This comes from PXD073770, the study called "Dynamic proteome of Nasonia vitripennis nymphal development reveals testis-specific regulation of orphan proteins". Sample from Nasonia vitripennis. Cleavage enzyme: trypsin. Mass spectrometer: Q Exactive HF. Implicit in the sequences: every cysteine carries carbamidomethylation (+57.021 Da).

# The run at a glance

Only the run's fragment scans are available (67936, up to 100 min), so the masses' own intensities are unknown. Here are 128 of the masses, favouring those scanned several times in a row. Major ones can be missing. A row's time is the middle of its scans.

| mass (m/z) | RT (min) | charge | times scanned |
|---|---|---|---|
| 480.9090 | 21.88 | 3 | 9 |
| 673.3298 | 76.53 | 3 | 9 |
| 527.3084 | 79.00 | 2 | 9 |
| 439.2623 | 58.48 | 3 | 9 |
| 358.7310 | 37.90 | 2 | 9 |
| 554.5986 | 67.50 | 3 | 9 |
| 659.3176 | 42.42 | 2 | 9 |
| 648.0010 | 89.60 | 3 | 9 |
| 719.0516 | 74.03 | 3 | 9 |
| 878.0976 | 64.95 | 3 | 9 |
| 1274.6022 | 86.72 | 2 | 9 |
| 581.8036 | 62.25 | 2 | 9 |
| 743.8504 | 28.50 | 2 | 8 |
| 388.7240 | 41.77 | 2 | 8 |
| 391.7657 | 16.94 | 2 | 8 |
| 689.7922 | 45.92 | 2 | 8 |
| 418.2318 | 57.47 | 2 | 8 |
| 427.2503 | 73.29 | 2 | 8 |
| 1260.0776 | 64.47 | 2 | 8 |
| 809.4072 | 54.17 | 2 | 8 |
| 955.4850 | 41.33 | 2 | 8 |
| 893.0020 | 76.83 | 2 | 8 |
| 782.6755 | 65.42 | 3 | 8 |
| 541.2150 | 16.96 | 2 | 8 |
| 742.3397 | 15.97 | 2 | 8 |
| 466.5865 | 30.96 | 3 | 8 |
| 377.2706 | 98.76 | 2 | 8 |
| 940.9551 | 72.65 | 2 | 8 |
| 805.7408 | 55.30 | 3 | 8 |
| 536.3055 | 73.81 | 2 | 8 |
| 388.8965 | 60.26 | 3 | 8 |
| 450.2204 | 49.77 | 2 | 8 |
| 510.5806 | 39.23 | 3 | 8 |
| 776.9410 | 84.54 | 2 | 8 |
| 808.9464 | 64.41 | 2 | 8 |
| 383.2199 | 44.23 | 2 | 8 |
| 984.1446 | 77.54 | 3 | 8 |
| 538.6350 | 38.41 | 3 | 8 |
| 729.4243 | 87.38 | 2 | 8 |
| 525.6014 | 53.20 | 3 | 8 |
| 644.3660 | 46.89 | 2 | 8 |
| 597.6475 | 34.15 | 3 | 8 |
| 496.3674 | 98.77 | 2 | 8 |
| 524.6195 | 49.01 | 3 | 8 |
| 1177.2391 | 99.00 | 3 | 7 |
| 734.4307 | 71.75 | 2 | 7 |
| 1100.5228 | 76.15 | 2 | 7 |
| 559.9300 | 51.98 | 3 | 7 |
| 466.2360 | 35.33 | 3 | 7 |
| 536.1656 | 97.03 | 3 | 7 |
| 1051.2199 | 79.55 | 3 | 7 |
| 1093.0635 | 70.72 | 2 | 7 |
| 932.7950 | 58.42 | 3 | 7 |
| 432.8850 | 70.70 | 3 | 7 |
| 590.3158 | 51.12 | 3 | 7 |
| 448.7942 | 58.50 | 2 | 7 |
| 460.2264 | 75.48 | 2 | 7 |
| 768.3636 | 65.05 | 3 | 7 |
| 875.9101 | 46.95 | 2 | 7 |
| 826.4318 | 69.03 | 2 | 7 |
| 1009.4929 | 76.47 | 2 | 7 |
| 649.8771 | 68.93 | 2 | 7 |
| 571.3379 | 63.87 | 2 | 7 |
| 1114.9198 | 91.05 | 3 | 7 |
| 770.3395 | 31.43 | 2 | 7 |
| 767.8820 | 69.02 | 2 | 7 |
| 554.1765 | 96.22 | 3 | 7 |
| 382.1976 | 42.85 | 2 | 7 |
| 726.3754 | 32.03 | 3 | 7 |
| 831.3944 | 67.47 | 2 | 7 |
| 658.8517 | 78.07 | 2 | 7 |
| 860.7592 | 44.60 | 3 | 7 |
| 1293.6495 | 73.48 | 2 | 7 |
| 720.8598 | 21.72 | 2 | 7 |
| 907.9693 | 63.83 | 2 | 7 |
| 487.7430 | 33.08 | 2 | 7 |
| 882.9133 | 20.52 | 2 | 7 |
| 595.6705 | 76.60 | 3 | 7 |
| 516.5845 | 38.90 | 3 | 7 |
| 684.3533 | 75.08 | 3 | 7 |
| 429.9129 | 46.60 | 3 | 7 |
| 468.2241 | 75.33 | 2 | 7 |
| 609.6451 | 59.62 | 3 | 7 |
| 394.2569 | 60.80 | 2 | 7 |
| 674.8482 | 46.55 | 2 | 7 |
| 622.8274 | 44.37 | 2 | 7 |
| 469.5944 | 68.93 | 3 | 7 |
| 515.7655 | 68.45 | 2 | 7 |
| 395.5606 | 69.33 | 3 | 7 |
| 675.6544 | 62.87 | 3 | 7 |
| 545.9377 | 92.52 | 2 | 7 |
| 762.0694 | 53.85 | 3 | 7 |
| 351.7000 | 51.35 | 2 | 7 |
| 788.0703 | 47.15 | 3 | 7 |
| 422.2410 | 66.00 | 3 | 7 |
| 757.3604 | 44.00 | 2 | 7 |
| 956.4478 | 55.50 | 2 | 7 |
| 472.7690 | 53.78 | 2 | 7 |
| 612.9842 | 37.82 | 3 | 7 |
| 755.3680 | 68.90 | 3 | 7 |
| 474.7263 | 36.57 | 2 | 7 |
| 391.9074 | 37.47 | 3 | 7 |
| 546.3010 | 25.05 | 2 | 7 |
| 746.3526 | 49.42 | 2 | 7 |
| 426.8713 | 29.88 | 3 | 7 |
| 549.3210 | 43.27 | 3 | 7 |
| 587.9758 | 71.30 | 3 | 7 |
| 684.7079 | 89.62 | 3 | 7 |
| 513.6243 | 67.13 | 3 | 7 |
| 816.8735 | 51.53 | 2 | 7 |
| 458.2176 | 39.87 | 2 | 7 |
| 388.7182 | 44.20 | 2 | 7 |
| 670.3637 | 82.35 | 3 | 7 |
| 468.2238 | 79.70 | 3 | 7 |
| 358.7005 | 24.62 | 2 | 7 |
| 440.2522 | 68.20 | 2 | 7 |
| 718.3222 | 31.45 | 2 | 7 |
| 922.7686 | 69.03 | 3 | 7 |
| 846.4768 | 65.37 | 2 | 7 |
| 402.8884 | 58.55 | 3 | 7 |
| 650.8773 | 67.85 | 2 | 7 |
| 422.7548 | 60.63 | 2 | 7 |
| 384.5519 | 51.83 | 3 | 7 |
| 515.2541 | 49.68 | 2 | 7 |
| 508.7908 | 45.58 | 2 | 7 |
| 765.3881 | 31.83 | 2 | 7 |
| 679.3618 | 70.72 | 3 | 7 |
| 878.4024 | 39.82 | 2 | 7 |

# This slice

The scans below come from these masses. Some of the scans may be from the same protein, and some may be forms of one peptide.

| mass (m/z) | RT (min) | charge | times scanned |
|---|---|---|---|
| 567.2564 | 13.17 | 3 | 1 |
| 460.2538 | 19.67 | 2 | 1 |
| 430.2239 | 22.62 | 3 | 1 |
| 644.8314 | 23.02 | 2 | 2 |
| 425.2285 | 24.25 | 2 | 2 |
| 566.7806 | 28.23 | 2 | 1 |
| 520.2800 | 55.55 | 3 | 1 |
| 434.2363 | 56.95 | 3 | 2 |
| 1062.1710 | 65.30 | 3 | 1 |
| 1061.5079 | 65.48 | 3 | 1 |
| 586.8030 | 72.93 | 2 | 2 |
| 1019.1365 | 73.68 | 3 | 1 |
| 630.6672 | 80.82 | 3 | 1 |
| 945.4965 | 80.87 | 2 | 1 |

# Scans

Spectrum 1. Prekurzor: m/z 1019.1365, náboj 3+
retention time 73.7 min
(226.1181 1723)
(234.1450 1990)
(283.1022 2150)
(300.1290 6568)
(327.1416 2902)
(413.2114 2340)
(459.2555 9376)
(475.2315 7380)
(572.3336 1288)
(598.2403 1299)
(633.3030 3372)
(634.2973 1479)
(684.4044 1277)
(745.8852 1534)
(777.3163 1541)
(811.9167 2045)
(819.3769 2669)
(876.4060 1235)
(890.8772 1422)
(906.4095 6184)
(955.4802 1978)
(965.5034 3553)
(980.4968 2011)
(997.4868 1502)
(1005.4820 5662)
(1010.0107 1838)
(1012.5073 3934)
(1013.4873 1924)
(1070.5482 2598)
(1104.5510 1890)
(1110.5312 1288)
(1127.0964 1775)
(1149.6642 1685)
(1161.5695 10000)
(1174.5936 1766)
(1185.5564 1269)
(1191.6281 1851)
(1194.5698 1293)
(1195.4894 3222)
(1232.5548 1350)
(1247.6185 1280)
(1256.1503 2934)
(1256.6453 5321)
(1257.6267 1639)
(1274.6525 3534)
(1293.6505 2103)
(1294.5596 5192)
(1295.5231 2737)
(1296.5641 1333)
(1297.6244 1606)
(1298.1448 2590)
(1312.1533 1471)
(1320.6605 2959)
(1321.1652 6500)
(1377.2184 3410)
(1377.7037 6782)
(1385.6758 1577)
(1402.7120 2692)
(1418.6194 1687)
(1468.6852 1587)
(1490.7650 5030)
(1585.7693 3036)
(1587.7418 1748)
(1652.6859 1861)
Proposed sequence: GEGACHGDSGGPLVSDGVQIGVVSWGTPCAK as its M+1 isotope [0.90]
Fragment assignments:
* 475.23 = y(4)
* 598.24 = b(13)²⁺
* 633.30 = y(6)
* 777.32 = b(17)²⁺
* 819.38 = y(7)
* 890.88 = b(19)²⁺
* 906.41 = y(8)
* 1005.48 = y(9)
* 1104.55 = y(10)
* 1161.57 = y(11)
* 1195.49 = b(13)
* 1256.65 = y(12)-H2O
* 1257.63 = y(12)-NH3
* 1274.65 = y(12)
* 1294.56 = b(14)
* 1385.68 = y(13)-NH3
* 1402.71 = y(13)
* 1652.69 = b(18)

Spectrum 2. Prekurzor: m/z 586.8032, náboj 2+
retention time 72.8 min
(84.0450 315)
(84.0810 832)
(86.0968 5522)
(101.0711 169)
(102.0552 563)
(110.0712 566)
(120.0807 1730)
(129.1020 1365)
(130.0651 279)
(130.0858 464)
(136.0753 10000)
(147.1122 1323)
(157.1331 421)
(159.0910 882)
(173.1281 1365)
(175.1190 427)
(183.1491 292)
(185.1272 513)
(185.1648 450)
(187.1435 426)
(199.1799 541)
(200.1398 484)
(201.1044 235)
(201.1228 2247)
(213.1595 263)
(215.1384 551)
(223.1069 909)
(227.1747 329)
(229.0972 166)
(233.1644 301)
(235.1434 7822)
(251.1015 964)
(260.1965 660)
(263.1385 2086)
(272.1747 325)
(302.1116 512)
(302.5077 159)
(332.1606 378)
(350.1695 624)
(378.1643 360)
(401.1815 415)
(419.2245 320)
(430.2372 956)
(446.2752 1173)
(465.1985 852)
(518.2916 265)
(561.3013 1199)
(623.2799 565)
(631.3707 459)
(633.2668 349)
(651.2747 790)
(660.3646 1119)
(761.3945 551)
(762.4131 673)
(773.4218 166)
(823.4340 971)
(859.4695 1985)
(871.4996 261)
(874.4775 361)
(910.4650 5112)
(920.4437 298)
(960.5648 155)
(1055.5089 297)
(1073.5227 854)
Proposed sequence: VYSYVDWIK [0.99]
Fragment assignments:
* 84.08 = imm K-NH3
* 86.10 = imm L/I
* 129.10 = y(1)-H2O
* 130.09 = y(1)-NH3
* 136.08 = imm Y
* 147.11 = y(1)
* 159.09 = imm W
* 223.11 = int(YS-CO)
* 235.14 = a(2)
* 251.10 = int(YS)
* 260.20 = y(2)
* 263.14 = b(2)
* 302.11 = int(DW)
* 332.16 = b(3)-H2O
* 350.17 = b(3)
* 378.16 = int(YVD)
* 401.18 = int(VDW)
* 446.28 = y(3)
* 465.20 = int(SYVD)
* 561.30 = y(4)
* 660.36 = y(5)
* 823.43 = y(6)
* 910.47 = y(7)
* 1055.51 = y(8)-H2O
* 1073.52 = y(8)

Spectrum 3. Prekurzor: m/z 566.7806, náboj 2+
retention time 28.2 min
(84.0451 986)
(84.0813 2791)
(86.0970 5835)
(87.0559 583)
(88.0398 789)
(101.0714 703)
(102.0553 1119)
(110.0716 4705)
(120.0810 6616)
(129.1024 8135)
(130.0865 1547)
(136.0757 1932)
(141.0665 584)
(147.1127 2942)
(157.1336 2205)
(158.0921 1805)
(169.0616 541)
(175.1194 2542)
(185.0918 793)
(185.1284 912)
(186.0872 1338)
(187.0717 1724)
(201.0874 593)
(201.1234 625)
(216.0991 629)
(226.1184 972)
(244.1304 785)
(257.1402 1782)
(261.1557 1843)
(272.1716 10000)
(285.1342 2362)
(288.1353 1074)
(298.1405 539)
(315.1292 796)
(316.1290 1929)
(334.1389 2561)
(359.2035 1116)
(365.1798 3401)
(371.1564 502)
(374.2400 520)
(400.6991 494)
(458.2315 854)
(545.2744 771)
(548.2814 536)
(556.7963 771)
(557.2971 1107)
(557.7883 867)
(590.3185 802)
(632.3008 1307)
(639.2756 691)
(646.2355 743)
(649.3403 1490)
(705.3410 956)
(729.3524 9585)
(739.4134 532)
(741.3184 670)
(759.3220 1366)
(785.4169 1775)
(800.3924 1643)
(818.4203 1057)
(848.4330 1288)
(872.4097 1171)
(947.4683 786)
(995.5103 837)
Proposed sequence: HFCGGSILNK [0.90] / HFCGGSIINK [0.05]
Fragment assignments (first sequence):
* 84.08 = imm K-NH3
* 86.10 = imm L/I
* 87.06 = imm N
* 110.07 = imm H
* 120.08 = imm F
* 129.10 = y(1)-H2O
* 130.09 = y(1)-NH3
* 147.11 = y(1)
* 244.13 = y(2)-NH3
* 257.14 = a(2)
* 261.16 = y(2)
* 285.13 = b(2)
* 371.16 = b(7)-H2O²⁺
* 374.24 = y(3)
* 646.24 = b(6)
* 741.32 = b(7)-H2O
* 759.32 = b(7)
* 848.43 = y(8)
* 872.41 = b(8)

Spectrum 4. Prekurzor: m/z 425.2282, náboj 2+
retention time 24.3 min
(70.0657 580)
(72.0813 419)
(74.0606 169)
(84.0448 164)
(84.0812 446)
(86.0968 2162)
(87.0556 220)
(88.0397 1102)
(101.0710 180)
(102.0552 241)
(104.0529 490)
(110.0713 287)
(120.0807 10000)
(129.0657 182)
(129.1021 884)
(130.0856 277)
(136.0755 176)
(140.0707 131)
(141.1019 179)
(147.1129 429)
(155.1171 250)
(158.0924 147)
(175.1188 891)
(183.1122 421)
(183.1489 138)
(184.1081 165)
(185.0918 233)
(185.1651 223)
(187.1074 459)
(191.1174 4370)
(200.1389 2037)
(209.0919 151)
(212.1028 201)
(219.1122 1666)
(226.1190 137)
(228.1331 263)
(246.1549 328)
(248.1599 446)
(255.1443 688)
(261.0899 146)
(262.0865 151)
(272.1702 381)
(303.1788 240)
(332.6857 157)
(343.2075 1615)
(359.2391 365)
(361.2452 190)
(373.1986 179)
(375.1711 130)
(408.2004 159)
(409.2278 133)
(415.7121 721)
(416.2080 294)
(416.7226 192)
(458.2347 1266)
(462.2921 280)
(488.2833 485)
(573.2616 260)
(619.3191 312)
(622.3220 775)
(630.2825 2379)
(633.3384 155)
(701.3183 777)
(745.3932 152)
Proposed sequence: NICTLTK [0.99]
Fragment assignments:
* 74.06 = imm T
* 84.08 = imm K-NH3
* 86.10 = imm L/I
* 87.06 = a(1)
* 129.10 = y(1)-H2O
* 130.09 = y(1)-NH3
* 147.11 = y(1)
* 200.14 = a(2)
* 228.13 = b(2)
* 248.16 = y(2)
* 361.25 = y(3)
* 462.29 = y(4)
* 622.32 = y(5)

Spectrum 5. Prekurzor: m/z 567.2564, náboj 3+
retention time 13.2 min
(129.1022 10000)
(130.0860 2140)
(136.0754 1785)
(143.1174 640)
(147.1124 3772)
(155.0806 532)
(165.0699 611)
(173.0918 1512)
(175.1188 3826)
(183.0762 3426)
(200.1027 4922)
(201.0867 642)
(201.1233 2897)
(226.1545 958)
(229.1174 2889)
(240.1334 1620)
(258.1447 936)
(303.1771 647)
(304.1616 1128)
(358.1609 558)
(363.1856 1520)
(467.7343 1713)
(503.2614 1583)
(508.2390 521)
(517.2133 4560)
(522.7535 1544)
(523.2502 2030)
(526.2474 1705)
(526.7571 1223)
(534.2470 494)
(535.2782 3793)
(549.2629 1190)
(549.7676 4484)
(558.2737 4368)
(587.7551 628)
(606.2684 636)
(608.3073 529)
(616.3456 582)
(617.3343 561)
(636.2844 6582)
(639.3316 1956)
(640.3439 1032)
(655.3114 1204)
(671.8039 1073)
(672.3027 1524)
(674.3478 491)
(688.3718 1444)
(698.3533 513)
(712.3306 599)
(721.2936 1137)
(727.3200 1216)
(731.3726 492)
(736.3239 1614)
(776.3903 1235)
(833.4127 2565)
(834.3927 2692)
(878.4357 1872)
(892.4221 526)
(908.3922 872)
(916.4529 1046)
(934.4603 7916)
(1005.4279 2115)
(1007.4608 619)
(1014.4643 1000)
Proposed sequence: VEEAPCGCVHKEER [0.99]
Fragment assignments:
* 175.12 = y(1)
* 201.12 = a(2)
* 229.12 = b(2)
* 304.16 = y(2)
* 358.16 = b(3)
* 508.24 = b(5)-H2O
* 526.25 = b(5)
* 587.76 = y(9)²⁺
* 636.28 = y(10)²⁺
* 671.80 = y(11)²⁺
* 672.30 = y(11)²⁺+i
* 698.35 = y(5)
* 727.32 = y(12)-H2O²⁺
* 736.32 = y(12)²⁺

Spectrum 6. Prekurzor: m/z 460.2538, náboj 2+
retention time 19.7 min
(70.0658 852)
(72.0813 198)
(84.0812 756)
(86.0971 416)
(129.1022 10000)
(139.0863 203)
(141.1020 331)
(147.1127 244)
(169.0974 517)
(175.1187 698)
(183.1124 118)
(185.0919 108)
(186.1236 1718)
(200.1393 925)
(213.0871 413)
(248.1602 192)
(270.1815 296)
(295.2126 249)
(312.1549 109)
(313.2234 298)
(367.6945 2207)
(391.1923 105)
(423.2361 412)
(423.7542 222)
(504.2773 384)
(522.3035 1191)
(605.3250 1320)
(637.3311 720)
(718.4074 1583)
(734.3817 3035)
Proposed sequence: GKPDVFTR [0.99]
Fragment assignments:
* 70.07 = imm P
* 72.08 = imm V
* 84.08 = imm K-NH3
* 169.10 = b(2)-NH3
* 175.12 = y(1)
* 186.12 = b(2)
* 312.15 = int(PDV)
* 367.69 = y(6)²⁺
* 423.24 = y(3)
* 522.30 = y(4)
* 637.33 = y(5)
* 734.38 = y(6)
Further peaks fit a co-eluting peptide: AKLTLSER/2 at m/z 459.27, with b(2) 200.14, b(3) 313.22, y(3) 391.19, y(4) 504.28, y(5) 605.33, y(6) 718.41

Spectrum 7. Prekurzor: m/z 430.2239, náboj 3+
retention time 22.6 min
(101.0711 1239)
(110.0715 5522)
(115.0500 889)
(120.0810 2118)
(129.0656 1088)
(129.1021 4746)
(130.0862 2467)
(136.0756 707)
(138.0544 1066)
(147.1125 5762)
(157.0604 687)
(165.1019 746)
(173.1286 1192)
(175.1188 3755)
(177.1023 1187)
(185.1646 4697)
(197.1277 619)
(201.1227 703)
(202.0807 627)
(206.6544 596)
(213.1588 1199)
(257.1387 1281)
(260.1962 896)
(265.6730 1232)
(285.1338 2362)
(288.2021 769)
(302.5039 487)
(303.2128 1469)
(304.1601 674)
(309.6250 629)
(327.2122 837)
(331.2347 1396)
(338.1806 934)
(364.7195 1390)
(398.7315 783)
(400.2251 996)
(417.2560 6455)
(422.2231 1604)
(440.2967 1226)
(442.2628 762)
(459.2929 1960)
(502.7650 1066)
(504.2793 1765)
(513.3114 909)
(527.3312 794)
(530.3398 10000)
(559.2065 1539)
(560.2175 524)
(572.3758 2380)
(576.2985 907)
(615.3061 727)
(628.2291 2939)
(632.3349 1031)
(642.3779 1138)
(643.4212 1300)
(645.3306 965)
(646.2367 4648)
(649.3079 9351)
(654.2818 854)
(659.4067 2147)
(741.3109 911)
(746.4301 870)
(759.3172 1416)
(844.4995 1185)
Relative to scan 3, the neutral mass is about 156.10 Da heavier. The peaks in common include that scan's b(2), b(6) and b(7). Shifted by that mass: scan 3's y(1) to 303.21 (y(2) here), y(2) to 417.26 (y(3) here), y(3) to 530.34 (y(4) here).
Proposed sequence: HFCGGSILNKR [0.90] / HFCGGSIINKR [0.05]
Fragment assignments (first sequence):
* 110.07 = imm H
* 115.05 = int(GG)
* 120.08 = imm F
* 173.13 = int(SI-CO)
* 175.12 = y(1)
* 201.12 = int(SI)
* 202.08 = int(GGS)
* 257.14 = a(2)
* 265.67 = y(4)²⁺
* 285.13 = b(2)
* 303.21 = y(2)
* 400.23 = y(3)-NH3
* 417.26 = y(3)
* 502.77 = y(9)²⁺
* 513.31 = y(4)-NH3
* 530.34 = y(4)
* 559.21 = b(5)
* 576.30 = y(10)²⁺
* 628.23 = b(6)-H2O
* 643.42 = y(5)
* 646.24 = b(6)
* 741.31 = b(7)-H2O
* 759.32 = b(7)
* 844.50 = y(8)

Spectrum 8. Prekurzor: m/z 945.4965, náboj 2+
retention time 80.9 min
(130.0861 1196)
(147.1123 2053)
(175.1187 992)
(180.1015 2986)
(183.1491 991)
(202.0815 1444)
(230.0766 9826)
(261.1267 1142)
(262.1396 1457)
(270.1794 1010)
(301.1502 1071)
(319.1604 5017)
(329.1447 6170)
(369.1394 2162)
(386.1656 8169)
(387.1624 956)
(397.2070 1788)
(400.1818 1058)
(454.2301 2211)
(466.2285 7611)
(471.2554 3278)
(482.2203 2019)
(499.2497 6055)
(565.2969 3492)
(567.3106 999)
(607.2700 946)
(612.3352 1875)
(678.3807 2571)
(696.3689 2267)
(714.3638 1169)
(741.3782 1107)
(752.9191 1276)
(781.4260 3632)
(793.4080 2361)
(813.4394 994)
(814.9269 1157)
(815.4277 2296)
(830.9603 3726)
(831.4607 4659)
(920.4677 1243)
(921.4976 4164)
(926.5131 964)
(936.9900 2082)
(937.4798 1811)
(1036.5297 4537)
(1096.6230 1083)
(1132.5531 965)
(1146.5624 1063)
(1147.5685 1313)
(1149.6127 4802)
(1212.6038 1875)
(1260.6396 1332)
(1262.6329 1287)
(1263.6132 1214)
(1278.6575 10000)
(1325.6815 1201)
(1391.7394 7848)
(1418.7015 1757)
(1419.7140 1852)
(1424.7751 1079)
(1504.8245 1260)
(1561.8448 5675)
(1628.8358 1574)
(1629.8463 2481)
Proposed sequence: NDVGLIELDKDIVFGDK [0.99]
Fragment assignments:
* 130.09 = y(1)-NH3
* 147.11 = y(1)
* 202.08 = a(2)
* 230.08 = b(2)
* 262.14 = y(2)
* 270.18 = int(VGL)
* 301.15 = a(3)
* 319.16 = y(3)
* 329.14 = b(3)
* 369.14 = b(4)-NH3
* 386.17 = b(4)
* 466.23 = y(4)
* 471.26 = a(5)
* 482.22 = b(5)-NH3
* 499.25 = b(5)
* 565.30 = y(5)
* 612.34 = b(6)
* 678.38 = y(6)
* 696.37 = y(12)²⁺
* 741.38 = b(7)
* 752.92 = y(13)²⁺
* 781.43 = y(14)²⁺
* 793.41 = y(7)
* 814.93 = b(15)²⁺
* 830.96 = y(15)²⁺
* 831.46 = y(15)²⁺+i
* 921.50 = y(8)
* 936.99 = prec-NH3²⁺
* 1036.53 = y(9)
* 1149.61 = y(10)
* 1212.60 = b(11)
* 1260.64 = y(11)-H2O
* 1278.66 = y(11)
* 1325.68 = b(12)
* 1391.74 = y(12)
* 1504.82 = y(13)
* 1561.84 = y(14)
* 1628.84 = b(15)
* 1629.85 = b(15)+i

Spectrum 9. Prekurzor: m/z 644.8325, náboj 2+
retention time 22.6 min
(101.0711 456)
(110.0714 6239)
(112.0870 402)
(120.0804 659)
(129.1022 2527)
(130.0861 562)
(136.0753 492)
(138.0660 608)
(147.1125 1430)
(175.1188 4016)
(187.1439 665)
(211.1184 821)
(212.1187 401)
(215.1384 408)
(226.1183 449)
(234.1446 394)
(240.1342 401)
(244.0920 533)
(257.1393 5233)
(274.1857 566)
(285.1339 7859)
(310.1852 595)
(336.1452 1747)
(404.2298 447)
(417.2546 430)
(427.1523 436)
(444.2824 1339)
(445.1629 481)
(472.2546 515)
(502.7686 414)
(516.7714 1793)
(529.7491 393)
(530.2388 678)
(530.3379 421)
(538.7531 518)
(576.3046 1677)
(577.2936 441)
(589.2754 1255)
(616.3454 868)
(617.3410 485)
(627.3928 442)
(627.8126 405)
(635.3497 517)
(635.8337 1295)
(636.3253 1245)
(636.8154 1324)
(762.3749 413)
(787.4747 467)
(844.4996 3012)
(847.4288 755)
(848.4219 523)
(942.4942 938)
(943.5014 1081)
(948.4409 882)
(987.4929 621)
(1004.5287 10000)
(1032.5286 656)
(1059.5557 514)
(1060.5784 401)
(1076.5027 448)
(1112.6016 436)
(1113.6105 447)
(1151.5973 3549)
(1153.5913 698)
Same neutral mass as scan 7, in a different charge state and at about the same time. The peaks in common include that scan's b(2), y(1), y(3), y(4), y(8), y(9)²⁺ and y(10)²⁺.
Proposed sequence: HFCGGSILNKR [0.90] / HFCGGSIINKR [0.05]
Fragment assignments (first sequence):
* 110.07 = imm H
* 112.09 = imm R-NH3
* 120.08 = imm F
* 175.12 = y(1)
* 257.14 = a(2)
* 285.13 = b(2)
* 417.25 = y(3)
* 427.15 = b(3)-H2O
* 445.16 = b(3)
* 502.77 = y(9)²⁺
* 530.34 = y(4)
* 576.30 = y(10)²⁺
* 636.33 = prec-NH3²⁺
* 787.47 = y(7)
* 844.50 = y(8)
* 987.49 = y(9)-NH3
* 1004.53 = y(9)
* 1151.60 = y(10)

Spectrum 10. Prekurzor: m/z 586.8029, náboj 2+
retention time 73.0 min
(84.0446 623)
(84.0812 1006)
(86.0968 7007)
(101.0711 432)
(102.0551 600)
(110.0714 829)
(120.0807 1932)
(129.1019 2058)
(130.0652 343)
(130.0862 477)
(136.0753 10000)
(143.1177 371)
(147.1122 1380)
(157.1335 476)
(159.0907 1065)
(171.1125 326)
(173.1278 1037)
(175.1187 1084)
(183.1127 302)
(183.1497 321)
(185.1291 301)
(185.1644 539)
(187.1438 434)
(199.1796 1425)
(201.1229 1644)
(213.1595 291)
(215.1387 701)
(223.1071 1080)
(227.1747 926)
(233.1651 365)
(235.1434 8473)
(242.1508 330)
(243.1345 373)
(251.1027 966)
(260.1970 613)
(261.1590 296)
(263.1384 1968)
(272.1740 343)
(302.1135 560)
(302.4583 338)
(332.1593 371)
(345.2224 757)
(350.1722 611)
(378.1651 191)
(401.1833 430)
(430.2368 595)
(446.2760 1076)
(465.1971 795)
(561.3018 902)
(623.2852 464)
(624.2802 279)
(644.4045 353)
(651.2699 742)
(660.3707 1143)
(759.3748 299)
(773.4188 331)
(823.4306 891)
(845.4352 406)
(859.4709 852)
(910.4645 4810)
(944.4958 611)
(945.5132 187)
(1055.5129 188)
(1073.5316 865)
The same precursor as scan 2 and at about the same time. Recurring here: that scan's y(1), y(2), y(3), y(4), y(5), y(6), y(7) and y(8).
Proposed sequence: VYSYVDWIK [0.99]
Fragment assignments:
* 84.08 = imm K-NH3
* 86.10 = imm L/I
* 129.10 = y(1)-H2O
* 130.09 = y(1)-NH3
* 136.08 = imm Y
* 147.11 = y(1)
* 159.09 = imm W
* 223.11 = int(YS-CO)
* 235.14 = a(2)
* 251.10 = int(YS)
* 260.20 = y(2)
* 263.14 = b(2)
* 302.11 = int(DW)
* 332.16 = b(3)-H2O
* 350.17 = b(3)
* 378.17 = int(YVD)
* 401.18 = int(VDW)
* 446.28 = y(3)
* 465.20 = int(SYVD)
* 561.30 = y(4)
* 660.37 = y(5)
* 823.43 = y(6)
* 910.46 = y(7)
* 1055.51 = y(8)-H2O
* 1073.53 = y(8)

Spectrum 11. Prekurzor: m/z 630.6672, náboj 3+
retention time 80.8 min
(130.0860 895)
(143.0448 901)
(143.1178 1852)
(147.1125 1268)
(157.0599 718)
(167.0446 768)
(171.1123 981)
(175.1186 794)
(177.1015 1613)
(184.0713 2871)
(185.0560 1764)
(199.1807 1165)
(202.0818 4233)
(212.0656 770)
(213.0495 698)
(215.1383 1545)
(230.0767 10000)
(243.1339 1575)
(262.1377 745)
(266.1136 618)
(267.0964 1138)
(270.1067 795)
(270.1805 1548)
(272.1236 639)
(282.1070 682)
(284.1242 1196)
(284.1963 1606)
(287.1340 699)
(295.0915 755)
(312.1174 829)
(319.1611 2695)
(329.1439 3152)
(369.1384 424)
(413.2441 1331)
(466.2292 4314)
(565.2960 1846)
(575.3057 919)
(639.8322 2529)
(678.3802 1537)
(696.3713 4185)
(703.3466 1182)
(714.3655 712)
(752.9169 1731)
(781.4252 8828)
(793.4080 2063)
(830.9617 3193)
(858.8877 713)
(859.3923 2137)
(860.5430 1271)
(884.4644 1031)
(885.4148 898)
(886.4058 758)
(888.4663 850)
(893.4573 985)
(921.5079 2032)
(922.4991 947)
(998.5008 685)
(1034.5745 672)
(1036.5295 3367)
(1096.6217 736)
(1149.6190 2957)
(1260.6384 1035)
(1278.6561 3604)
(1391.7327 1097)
Same neutral mass as scan 8, at another charge and at about the same time. Recurring here: that scan's y(9), y(10), y(11), y(12), y(12)²⁺, y(13)²⁺, y(14)²⁺ and y(15)²⁺.
Proposed sequence: NDVGLIELDKDIVFGDK [0.99]
Fragment assignments:
* 130.09 = y(1)-NH3
* 143.12 = int(GL-CO)
* 147.11 = y(1)
* 171.11 = int(GL)
* 202.08 = a(2)
* 212.07 = b(2)-H2O
* 213.05 = b(2)-NH3
* 215.14 = int(IE-CO)
* 230.08 = b(2)
* 243.13 = int(IE)
* 262.14 = y(2)
* 270.18 = int(VGL)
* 272.12 = int(DVG)
* 284.20 = int(GLI)
* 312.12 = b(3)-NH3
* 319.16 = y(3)
* 329.14 = b(3)
* 369.14 = b(4)-NH3
* 466.23 = y(4)
* 565.30 = y(5)
* 575.31 = y(10)²⁺
* 639.83 = y(11)²⁺
* 678.38 = y(6)
* 696.37 = y(12)²⁺
* 752.92 = y(13)²⁺
* 781.43 = y(14)²⁺
* 793.41 = y(7)
* 830.96 = y(15)²⁺
* 888.47 = y(16)²⁺
* 921.51 = y(8)
* 1036.53 = y(9)
* 1149.62 = y(10)
* 1260.64 = y(11)-H2O
* 1278.66 = y(11)
* 1391.73 = y(12)

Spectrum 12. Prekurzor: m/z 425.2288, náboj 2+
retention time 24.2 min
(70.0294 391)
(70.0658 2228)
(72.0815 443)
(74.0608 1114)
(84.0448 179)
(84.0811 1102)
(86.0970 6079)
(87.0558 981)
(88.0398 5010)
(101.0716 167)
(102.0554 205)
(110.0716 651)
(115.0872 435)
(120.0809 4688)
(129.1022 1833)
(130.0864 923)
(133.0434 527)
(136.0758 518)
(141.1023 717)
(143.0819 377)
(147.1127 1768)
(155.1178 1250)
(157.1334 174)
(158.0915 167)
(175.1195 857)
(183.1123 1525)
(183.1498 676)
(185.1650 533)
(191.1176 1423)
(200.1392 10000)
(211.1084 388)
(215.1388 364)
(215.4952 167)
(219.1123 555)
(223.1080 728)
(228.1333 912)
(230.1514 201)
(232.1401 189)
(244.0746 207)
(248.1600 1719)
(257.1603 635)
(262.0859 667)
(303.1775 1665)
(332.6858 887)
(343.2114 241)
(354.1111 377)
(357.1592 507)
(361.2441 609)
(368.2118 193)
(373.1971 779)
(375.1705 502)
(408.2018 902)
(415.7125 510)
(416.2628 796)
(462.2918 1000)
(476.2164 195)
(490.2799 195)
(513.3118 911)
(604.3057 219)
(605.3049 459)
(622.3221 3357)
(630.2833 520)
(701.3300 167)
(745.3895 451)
The same precursor as scan 4 and at about the same time. Shared peaks include scan 4's b(2), y(1), y(2), y(3), y(4) and y(5).
Proposed sequence: NICTLTK [0.99]
Fragment assignments:
* 74.06 = imm T
* 84.08 = imm K-NH3
* 86.10 = imm L/I
* 87.06 = a(1)
* 129.10 = y(1)-H2O
* 130.09 = y(1)-NH3
* 133.04 = imm C(cam)
* 147.11 = y(1)
* 200.14 = a(2)
* 211.11 = b(2)-NH3
* 215.14 = int(TL)
* 228.13 = b(2)
* 230.15 = y(2)-H2O
* 244.07 = int(CT-H2O)
* 248.16 = y(2)
* 262.09 = int(CT)
* 357.16 = int(ICT-H2O)
* 361.24 = y(3)
* 375.17 = int(ICT)
* 462.29 = y(4)
* 476.22 = int(CTLT)
* 604.31 = y(5)-H2O
* 622.32 = y(5)

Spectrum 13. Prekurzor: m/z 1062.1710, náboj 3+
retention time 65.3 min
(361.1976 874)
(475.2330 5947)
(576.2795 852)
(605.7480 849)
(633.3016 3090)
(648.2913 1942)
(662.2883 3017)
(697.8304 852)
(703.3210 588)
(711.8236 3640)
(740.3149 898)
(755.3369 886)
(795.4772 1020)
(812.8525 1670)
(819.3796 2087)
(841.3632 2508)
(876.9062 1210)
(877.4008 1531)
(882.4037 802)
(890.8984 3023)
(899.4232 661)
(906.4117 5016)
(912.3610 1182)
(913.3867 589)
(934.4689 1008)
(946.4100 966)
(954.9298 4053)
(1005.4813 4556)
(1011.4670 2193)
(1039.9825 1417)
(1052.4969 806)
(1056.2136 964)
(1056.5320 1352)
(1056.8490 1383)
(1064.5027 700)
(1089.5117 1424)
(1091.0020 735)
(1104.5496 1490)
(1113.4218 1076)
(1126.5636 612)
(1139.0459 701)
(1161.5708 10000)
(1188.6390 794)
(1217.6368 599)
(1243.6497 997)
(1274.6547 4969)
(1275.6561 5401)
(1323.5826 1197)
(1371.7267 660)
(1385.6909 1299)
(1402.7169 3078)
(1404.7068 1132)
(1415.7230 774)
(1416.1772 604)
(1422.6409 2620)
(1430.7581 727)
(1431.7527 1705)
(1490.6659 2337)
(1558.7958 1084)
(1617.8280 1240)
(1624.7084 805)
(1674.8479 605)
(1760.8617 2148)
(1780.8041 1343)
Proposed sequence: KGEGACHGDSGGPLVSDGVQIGVVSWGTPCAK as its M+2 isotope [0.99]
Fragment assignments:
* 475.23 = y(4)
* 576.28 = y(5)
* 605.75 = b(13)²⁺
* 633.30 = y(6)
* 662.29 = b(14)²⁺
* 711.82 = b(15)²⁺
* 740.31 = b(7)
* 755.34 = b(16)²⁺
* 812.85 = b(17)²⁺
* 819.38 = y(7)
* 841.36 = b(18)²⁺
* 890.90 = b(19)²⁺
* 906.41 = y(8)
* 912.36 = b(9)
* 946.41 = b(20)-NH3²⁺
* 954.93 = b(20)²⁺
* 1005.48 = y(9)
* 1011.47 = b(21)²⁺
* 1039.98 = b(22)²⁺
* 1089.51 = b(23)²⁺
* 1104.55 = y(10)
* 1139.05 = b(24)²⁺
* 1161.57 = y(11)
* 1274.65 = y(12)
* 1275.66 = y(12)+i
* 1323.58 = b(14)
* 1385.69 = y(13)-NH3
* 1402.72 = y(13)
* 1422.64 = b(15)
* 1558.80 = y(15)
* 1624.71 = b(17)
* 1760.86 = y(17)
* 1780.80 = b(19)

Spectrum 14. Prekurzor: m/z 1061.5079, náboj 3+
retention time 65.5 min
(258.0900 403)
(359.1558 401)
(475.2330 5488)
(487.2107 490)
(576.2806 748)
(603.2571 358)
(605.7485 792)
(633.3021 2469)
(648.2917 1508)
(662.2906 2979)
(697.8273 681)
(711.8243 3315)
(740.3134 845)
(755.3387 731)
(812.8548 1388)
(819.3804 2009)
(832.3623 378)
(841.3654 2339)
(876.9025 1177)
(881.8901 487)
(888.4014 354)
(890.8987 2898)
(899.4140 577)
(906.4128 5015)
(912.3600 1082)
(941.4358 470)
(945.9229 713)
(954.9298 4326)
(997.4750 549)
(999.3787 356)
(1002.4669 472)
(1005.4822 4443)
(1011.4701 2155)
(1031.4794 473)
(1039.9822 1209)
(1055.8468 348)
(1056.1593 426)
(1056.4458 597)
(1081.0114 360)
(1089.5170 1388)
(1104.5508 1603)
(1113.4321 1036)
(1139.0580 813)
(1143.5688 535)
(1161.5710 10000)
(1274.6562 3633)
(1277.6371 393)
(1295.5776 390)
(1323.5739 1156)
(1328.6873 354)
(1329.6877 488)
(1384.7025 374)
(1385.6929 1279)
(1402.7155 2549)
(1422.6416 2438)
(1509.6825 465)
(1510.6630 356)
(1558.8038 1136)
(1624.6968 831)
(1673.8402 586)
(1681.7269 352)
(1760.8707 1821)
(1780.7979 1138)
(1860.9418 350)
Proposed sequence: KGEGACHGDSGGPLVSDGVQIGVVSWGTPCAK [0.99]
Fragment assignments:
* 258.09 = int(PC)
* 359.16 = int(VSDG)
* 475.23 = y(4)
* 576.28 = y(5)
* 603.26 = b(6)
* 605.75 = b(13)²⁺
* 633.30 = y(6)
* 662.29 = b(14)²⁺
* 711.82 = b(15)²⁺
* 740.31 = b(7)
* 755.34 = b(16)²⁺
* 812.85 = b(17)²⁺
* 819.38 = y(7)
* 832.36 = b(18)-H2O²⁺
* 841.37 = b(18)²⁺
* 881.89 = b(19)-H2O²⁺
* 888.40 = y(8)-H2O
* 890.90 = b(19)²⁺
* 906.41 = y(8)
* 912.36 = b(9)
* 945.92 = b(20)-H2O²⁺
* 954.93 = b(20)²⁺
* 1002.47 = b(21)-H2O²⁺
* 1005.48 = y(9)
* 1011.47 = b(21)²⁺
* 1039.98 = b(22)²⁺
* 1081.01 = b(23)-NH3²⁺
* 1089.52 = b(23)²⁺
* 1104.55 = y(10)
* 1113.43 = b(12)
* 1139.06 = b(24)²⁺
* 1143.57 = y(11)-H2O
* 1161.57 = y(11)
* 1274.66 = y(12)
* 1295.58 = a(14)
* 1323.57 = b(14)
* 1384.70 = y(13)-H2O
* 1385.69 = y(13)-NH3
* 1402.72 = y(13)
* 1422.64 = b(15)
* 1509.68 = b(16)
* 1558.80 = y(15)
* 1624.70 = b(17)
* 1673.84 = y(16)
* 1681.73 = b(18)
* 1760.87 = y(17)
* 1780.80 = b(19)

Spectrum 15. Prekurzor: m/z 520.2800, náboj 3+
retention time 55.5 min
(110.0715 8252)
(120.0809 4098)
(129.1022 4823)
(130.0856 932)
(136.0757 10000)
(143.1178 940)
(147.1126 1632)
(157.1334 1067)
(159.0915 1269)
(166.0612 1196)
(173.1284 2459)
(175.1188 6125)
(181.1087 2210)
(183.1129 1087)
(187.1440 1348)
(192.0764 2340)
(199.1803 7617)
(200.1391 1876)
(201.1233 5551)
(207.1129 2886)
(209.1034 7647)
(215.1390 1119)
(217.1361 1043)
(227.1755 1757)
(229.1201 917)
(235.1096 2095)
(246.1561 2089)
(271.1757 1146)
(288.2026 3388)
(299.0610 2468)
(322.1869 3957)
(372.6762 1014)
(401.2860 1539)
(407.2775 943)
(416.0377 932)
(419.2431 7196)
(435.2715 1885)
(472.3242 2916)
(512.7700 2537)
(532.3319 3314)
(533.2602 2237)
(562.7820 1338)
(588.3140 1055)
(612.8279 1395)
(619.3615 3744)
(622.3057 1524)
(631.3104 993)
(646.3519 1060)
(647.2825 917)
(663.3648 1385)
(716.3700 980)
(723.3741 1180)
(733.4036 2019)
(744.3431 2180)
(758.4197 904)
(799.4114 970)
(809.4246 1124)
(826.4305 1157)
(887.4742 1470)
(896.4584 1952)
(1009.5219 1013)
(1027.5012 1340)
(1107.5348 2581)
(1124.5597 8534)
Proposed sequence: IIAHPMYNSLMIR [0.99]
Fragment assignments:
* 110.07 = imm H
* 136.08 = imm Y
* 173.13 = int(SL-CO)
* 175.12 = y(1)
* 181.11 = int(AH-CO)
* 183.11 = int(SL-H2O)
* 199.18 = a(2)
* 201.12 = int(SL)
* 209.10 = int(AH)
* 227.18 = b(2)
* 271.18 = y(2)-NH3
* 288.20 = y(2)
* 322.19 = int(IAH)
* 407.28 = a(4)
* 419.24 = y(3)
* 435.27 = b(4)
* 562.78 = y(9)²⁺
* 619.36 = y(5)
* 622.31 = y(10)-H2O²⁺
* 631.31 = y(10)²⁺
* 663.36 = b(6)
* 716.37 = y(6)-NH3
* 723.37 = y(12)²⁺
* 733.40 = y(6)
* 826.43 = b(7)
* 896.46 = y(7)
* 1027.50 = b(9)
* 1107.53 = y(9)-NH3
* 1124.56 = y(9)

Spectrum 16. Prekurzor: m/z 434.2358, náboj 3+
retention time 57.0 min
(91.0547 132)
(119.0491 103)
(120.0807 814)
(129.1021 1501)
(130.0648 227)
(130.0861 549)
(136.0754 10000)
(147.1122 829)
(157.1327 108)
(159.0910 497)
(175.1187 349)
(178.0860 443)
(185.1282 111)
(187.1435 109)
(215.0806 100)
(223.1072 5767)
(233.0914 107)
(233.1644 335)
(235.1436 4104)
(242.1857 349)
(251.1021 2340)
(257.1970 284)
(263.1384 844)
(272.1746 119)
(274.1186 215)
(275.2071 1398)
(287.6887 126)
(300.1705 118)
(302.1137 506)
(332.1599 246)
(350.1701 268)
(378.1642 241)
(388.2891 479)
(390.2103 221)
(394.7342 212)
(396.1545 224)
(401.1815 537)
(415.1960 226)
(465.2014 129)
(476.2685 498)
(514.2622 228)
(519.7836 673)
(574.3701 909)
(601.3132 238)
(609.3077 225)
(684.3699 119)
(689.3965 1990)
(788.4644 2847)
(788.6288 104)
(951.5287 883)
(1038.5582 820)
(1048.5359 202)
Against scan 2, the neutral mass is about 128.09 Da heavier. Recurring here: scan 2's b(2), b(3) and y(1). Shifted by that mass: that scan's y(2) to 388.29 (y(3) here), y(3) to 574.37 (y(4) here), y(4) to 689.40 (y(5) here), y(5) to 788.46 (y(6) here), y(6) to 951.53 (y(7) here).
Proposed sequence: VYSYVDWIKK [0.99]
Fragment assignments:
* 129.10 = y(1)-H2O
* 130.09 = y(1)-NH3
* 136.08 = imm Y
* 147.11 = y(1)
* 159.09 = imm W
* 223.11 = int(YS-CO)
* 233.09 = int(YS-H2O)
* 235.14 = a(2)
* 242.19 = int(IK)
* 251.10 = int(YS)
* 257.20 = y(2)-H2O
* 263.14 = b(2)
* 272.17 = int(WI-CO)
* 274.12 = int(DW-CO)
* 275.21 = y(2)
* 287.69 = y(4)²⁺
* 300.17 = int(WI)
* 302.11 = int(DW)
* 332.16 = b(3)-H2O
* 350.17 = b(3)
* 378.16 = int(YVD)
* 388.29 = y(3)
* 394.73 = y(6)²⁺
* 401.18 = int(VDW)
* 415.20 = int(DWI)
* 476.27 = y(7)²⁺
* 514.26 = int(VDWI)
* 519.78 = y(8)²⁺
* 574.37 = y(4)
* 601.31 = y(9)²⁺
* 689.40 = y(5)
* 788.46 = y(6)
* 951.53 = y(7)
* 1038.56 = y(8)

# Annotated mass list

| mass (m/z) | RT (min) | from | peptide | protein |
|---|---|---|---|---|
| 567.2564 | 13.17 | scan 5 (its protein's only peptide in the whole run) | VEEAPCGCVHKEER | Uncharacterized protein (A0A7M7IVX0) (rests on one peptide) |
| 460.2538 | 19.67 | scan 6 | GKPDVFTR | chymotrypsin (A0A7M7IM18) |
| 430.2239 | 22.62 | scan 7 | HFCGGSILNKR | chymotrypsin (A0A7M7IM18) |
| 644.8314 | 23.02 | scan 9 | HFCGGSILNKR | chymotrypsin (A0A7M7IM18) |
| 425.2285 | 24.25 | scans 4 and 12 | NICTLTK | chymotrypsin (A0A7M7IM18) |
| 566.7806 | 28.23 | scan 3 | HFCGGSILNK | chymotrypsin (A0A7M7IM18) |
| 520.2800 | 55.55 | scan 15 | IIAHPMYNSLMIR | chymotrypsin (A0A7M7IM18) |
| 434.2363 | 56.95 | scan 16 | VYSYVDWIKK | chymotrypsin (A0A7M7IM18) |
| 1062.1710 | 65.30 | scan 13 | KGEGACHGDSGGPLVSDGVQIGVVSWGTPCAK as its M+2 isotope | chymotrypsin (A0A7M7IM18) |
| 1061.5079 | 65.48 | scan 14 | KGEGACHGDSGGPLVSDGVQIGVVSWGTPCAK | chymotrypsin (A0A7M7IM18) |
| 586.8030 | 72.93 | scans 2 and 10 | VYSYVDWIK | chymotrypsin (A0A7M7IM18) |
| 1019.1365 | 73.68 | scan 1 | GEGACHGDSGGPLVSDGVQIGVVSWGTPCAK as its M+1 isotope | chymotrypsin (A0A7M7IM18) |
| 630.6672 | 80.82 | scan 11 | NDVGLIELDKDIVFGDK | chymotrypsin (A0A7M7IM18) |
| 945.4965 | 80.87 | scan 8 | NDVGLIELDKDIVFGDK | chymotrypsin (A0A7M7IM18) |

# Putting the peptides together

- Scans 1, 2, 3, 4, 6, 7, 8, 9, 10, 11, 12, 13, 14, 15 and 16: 10 peptides of chymotrypsin (A0A7M7IM18). These scans cover residues 56-66, 110-139 and 199-255 of its 261 residues.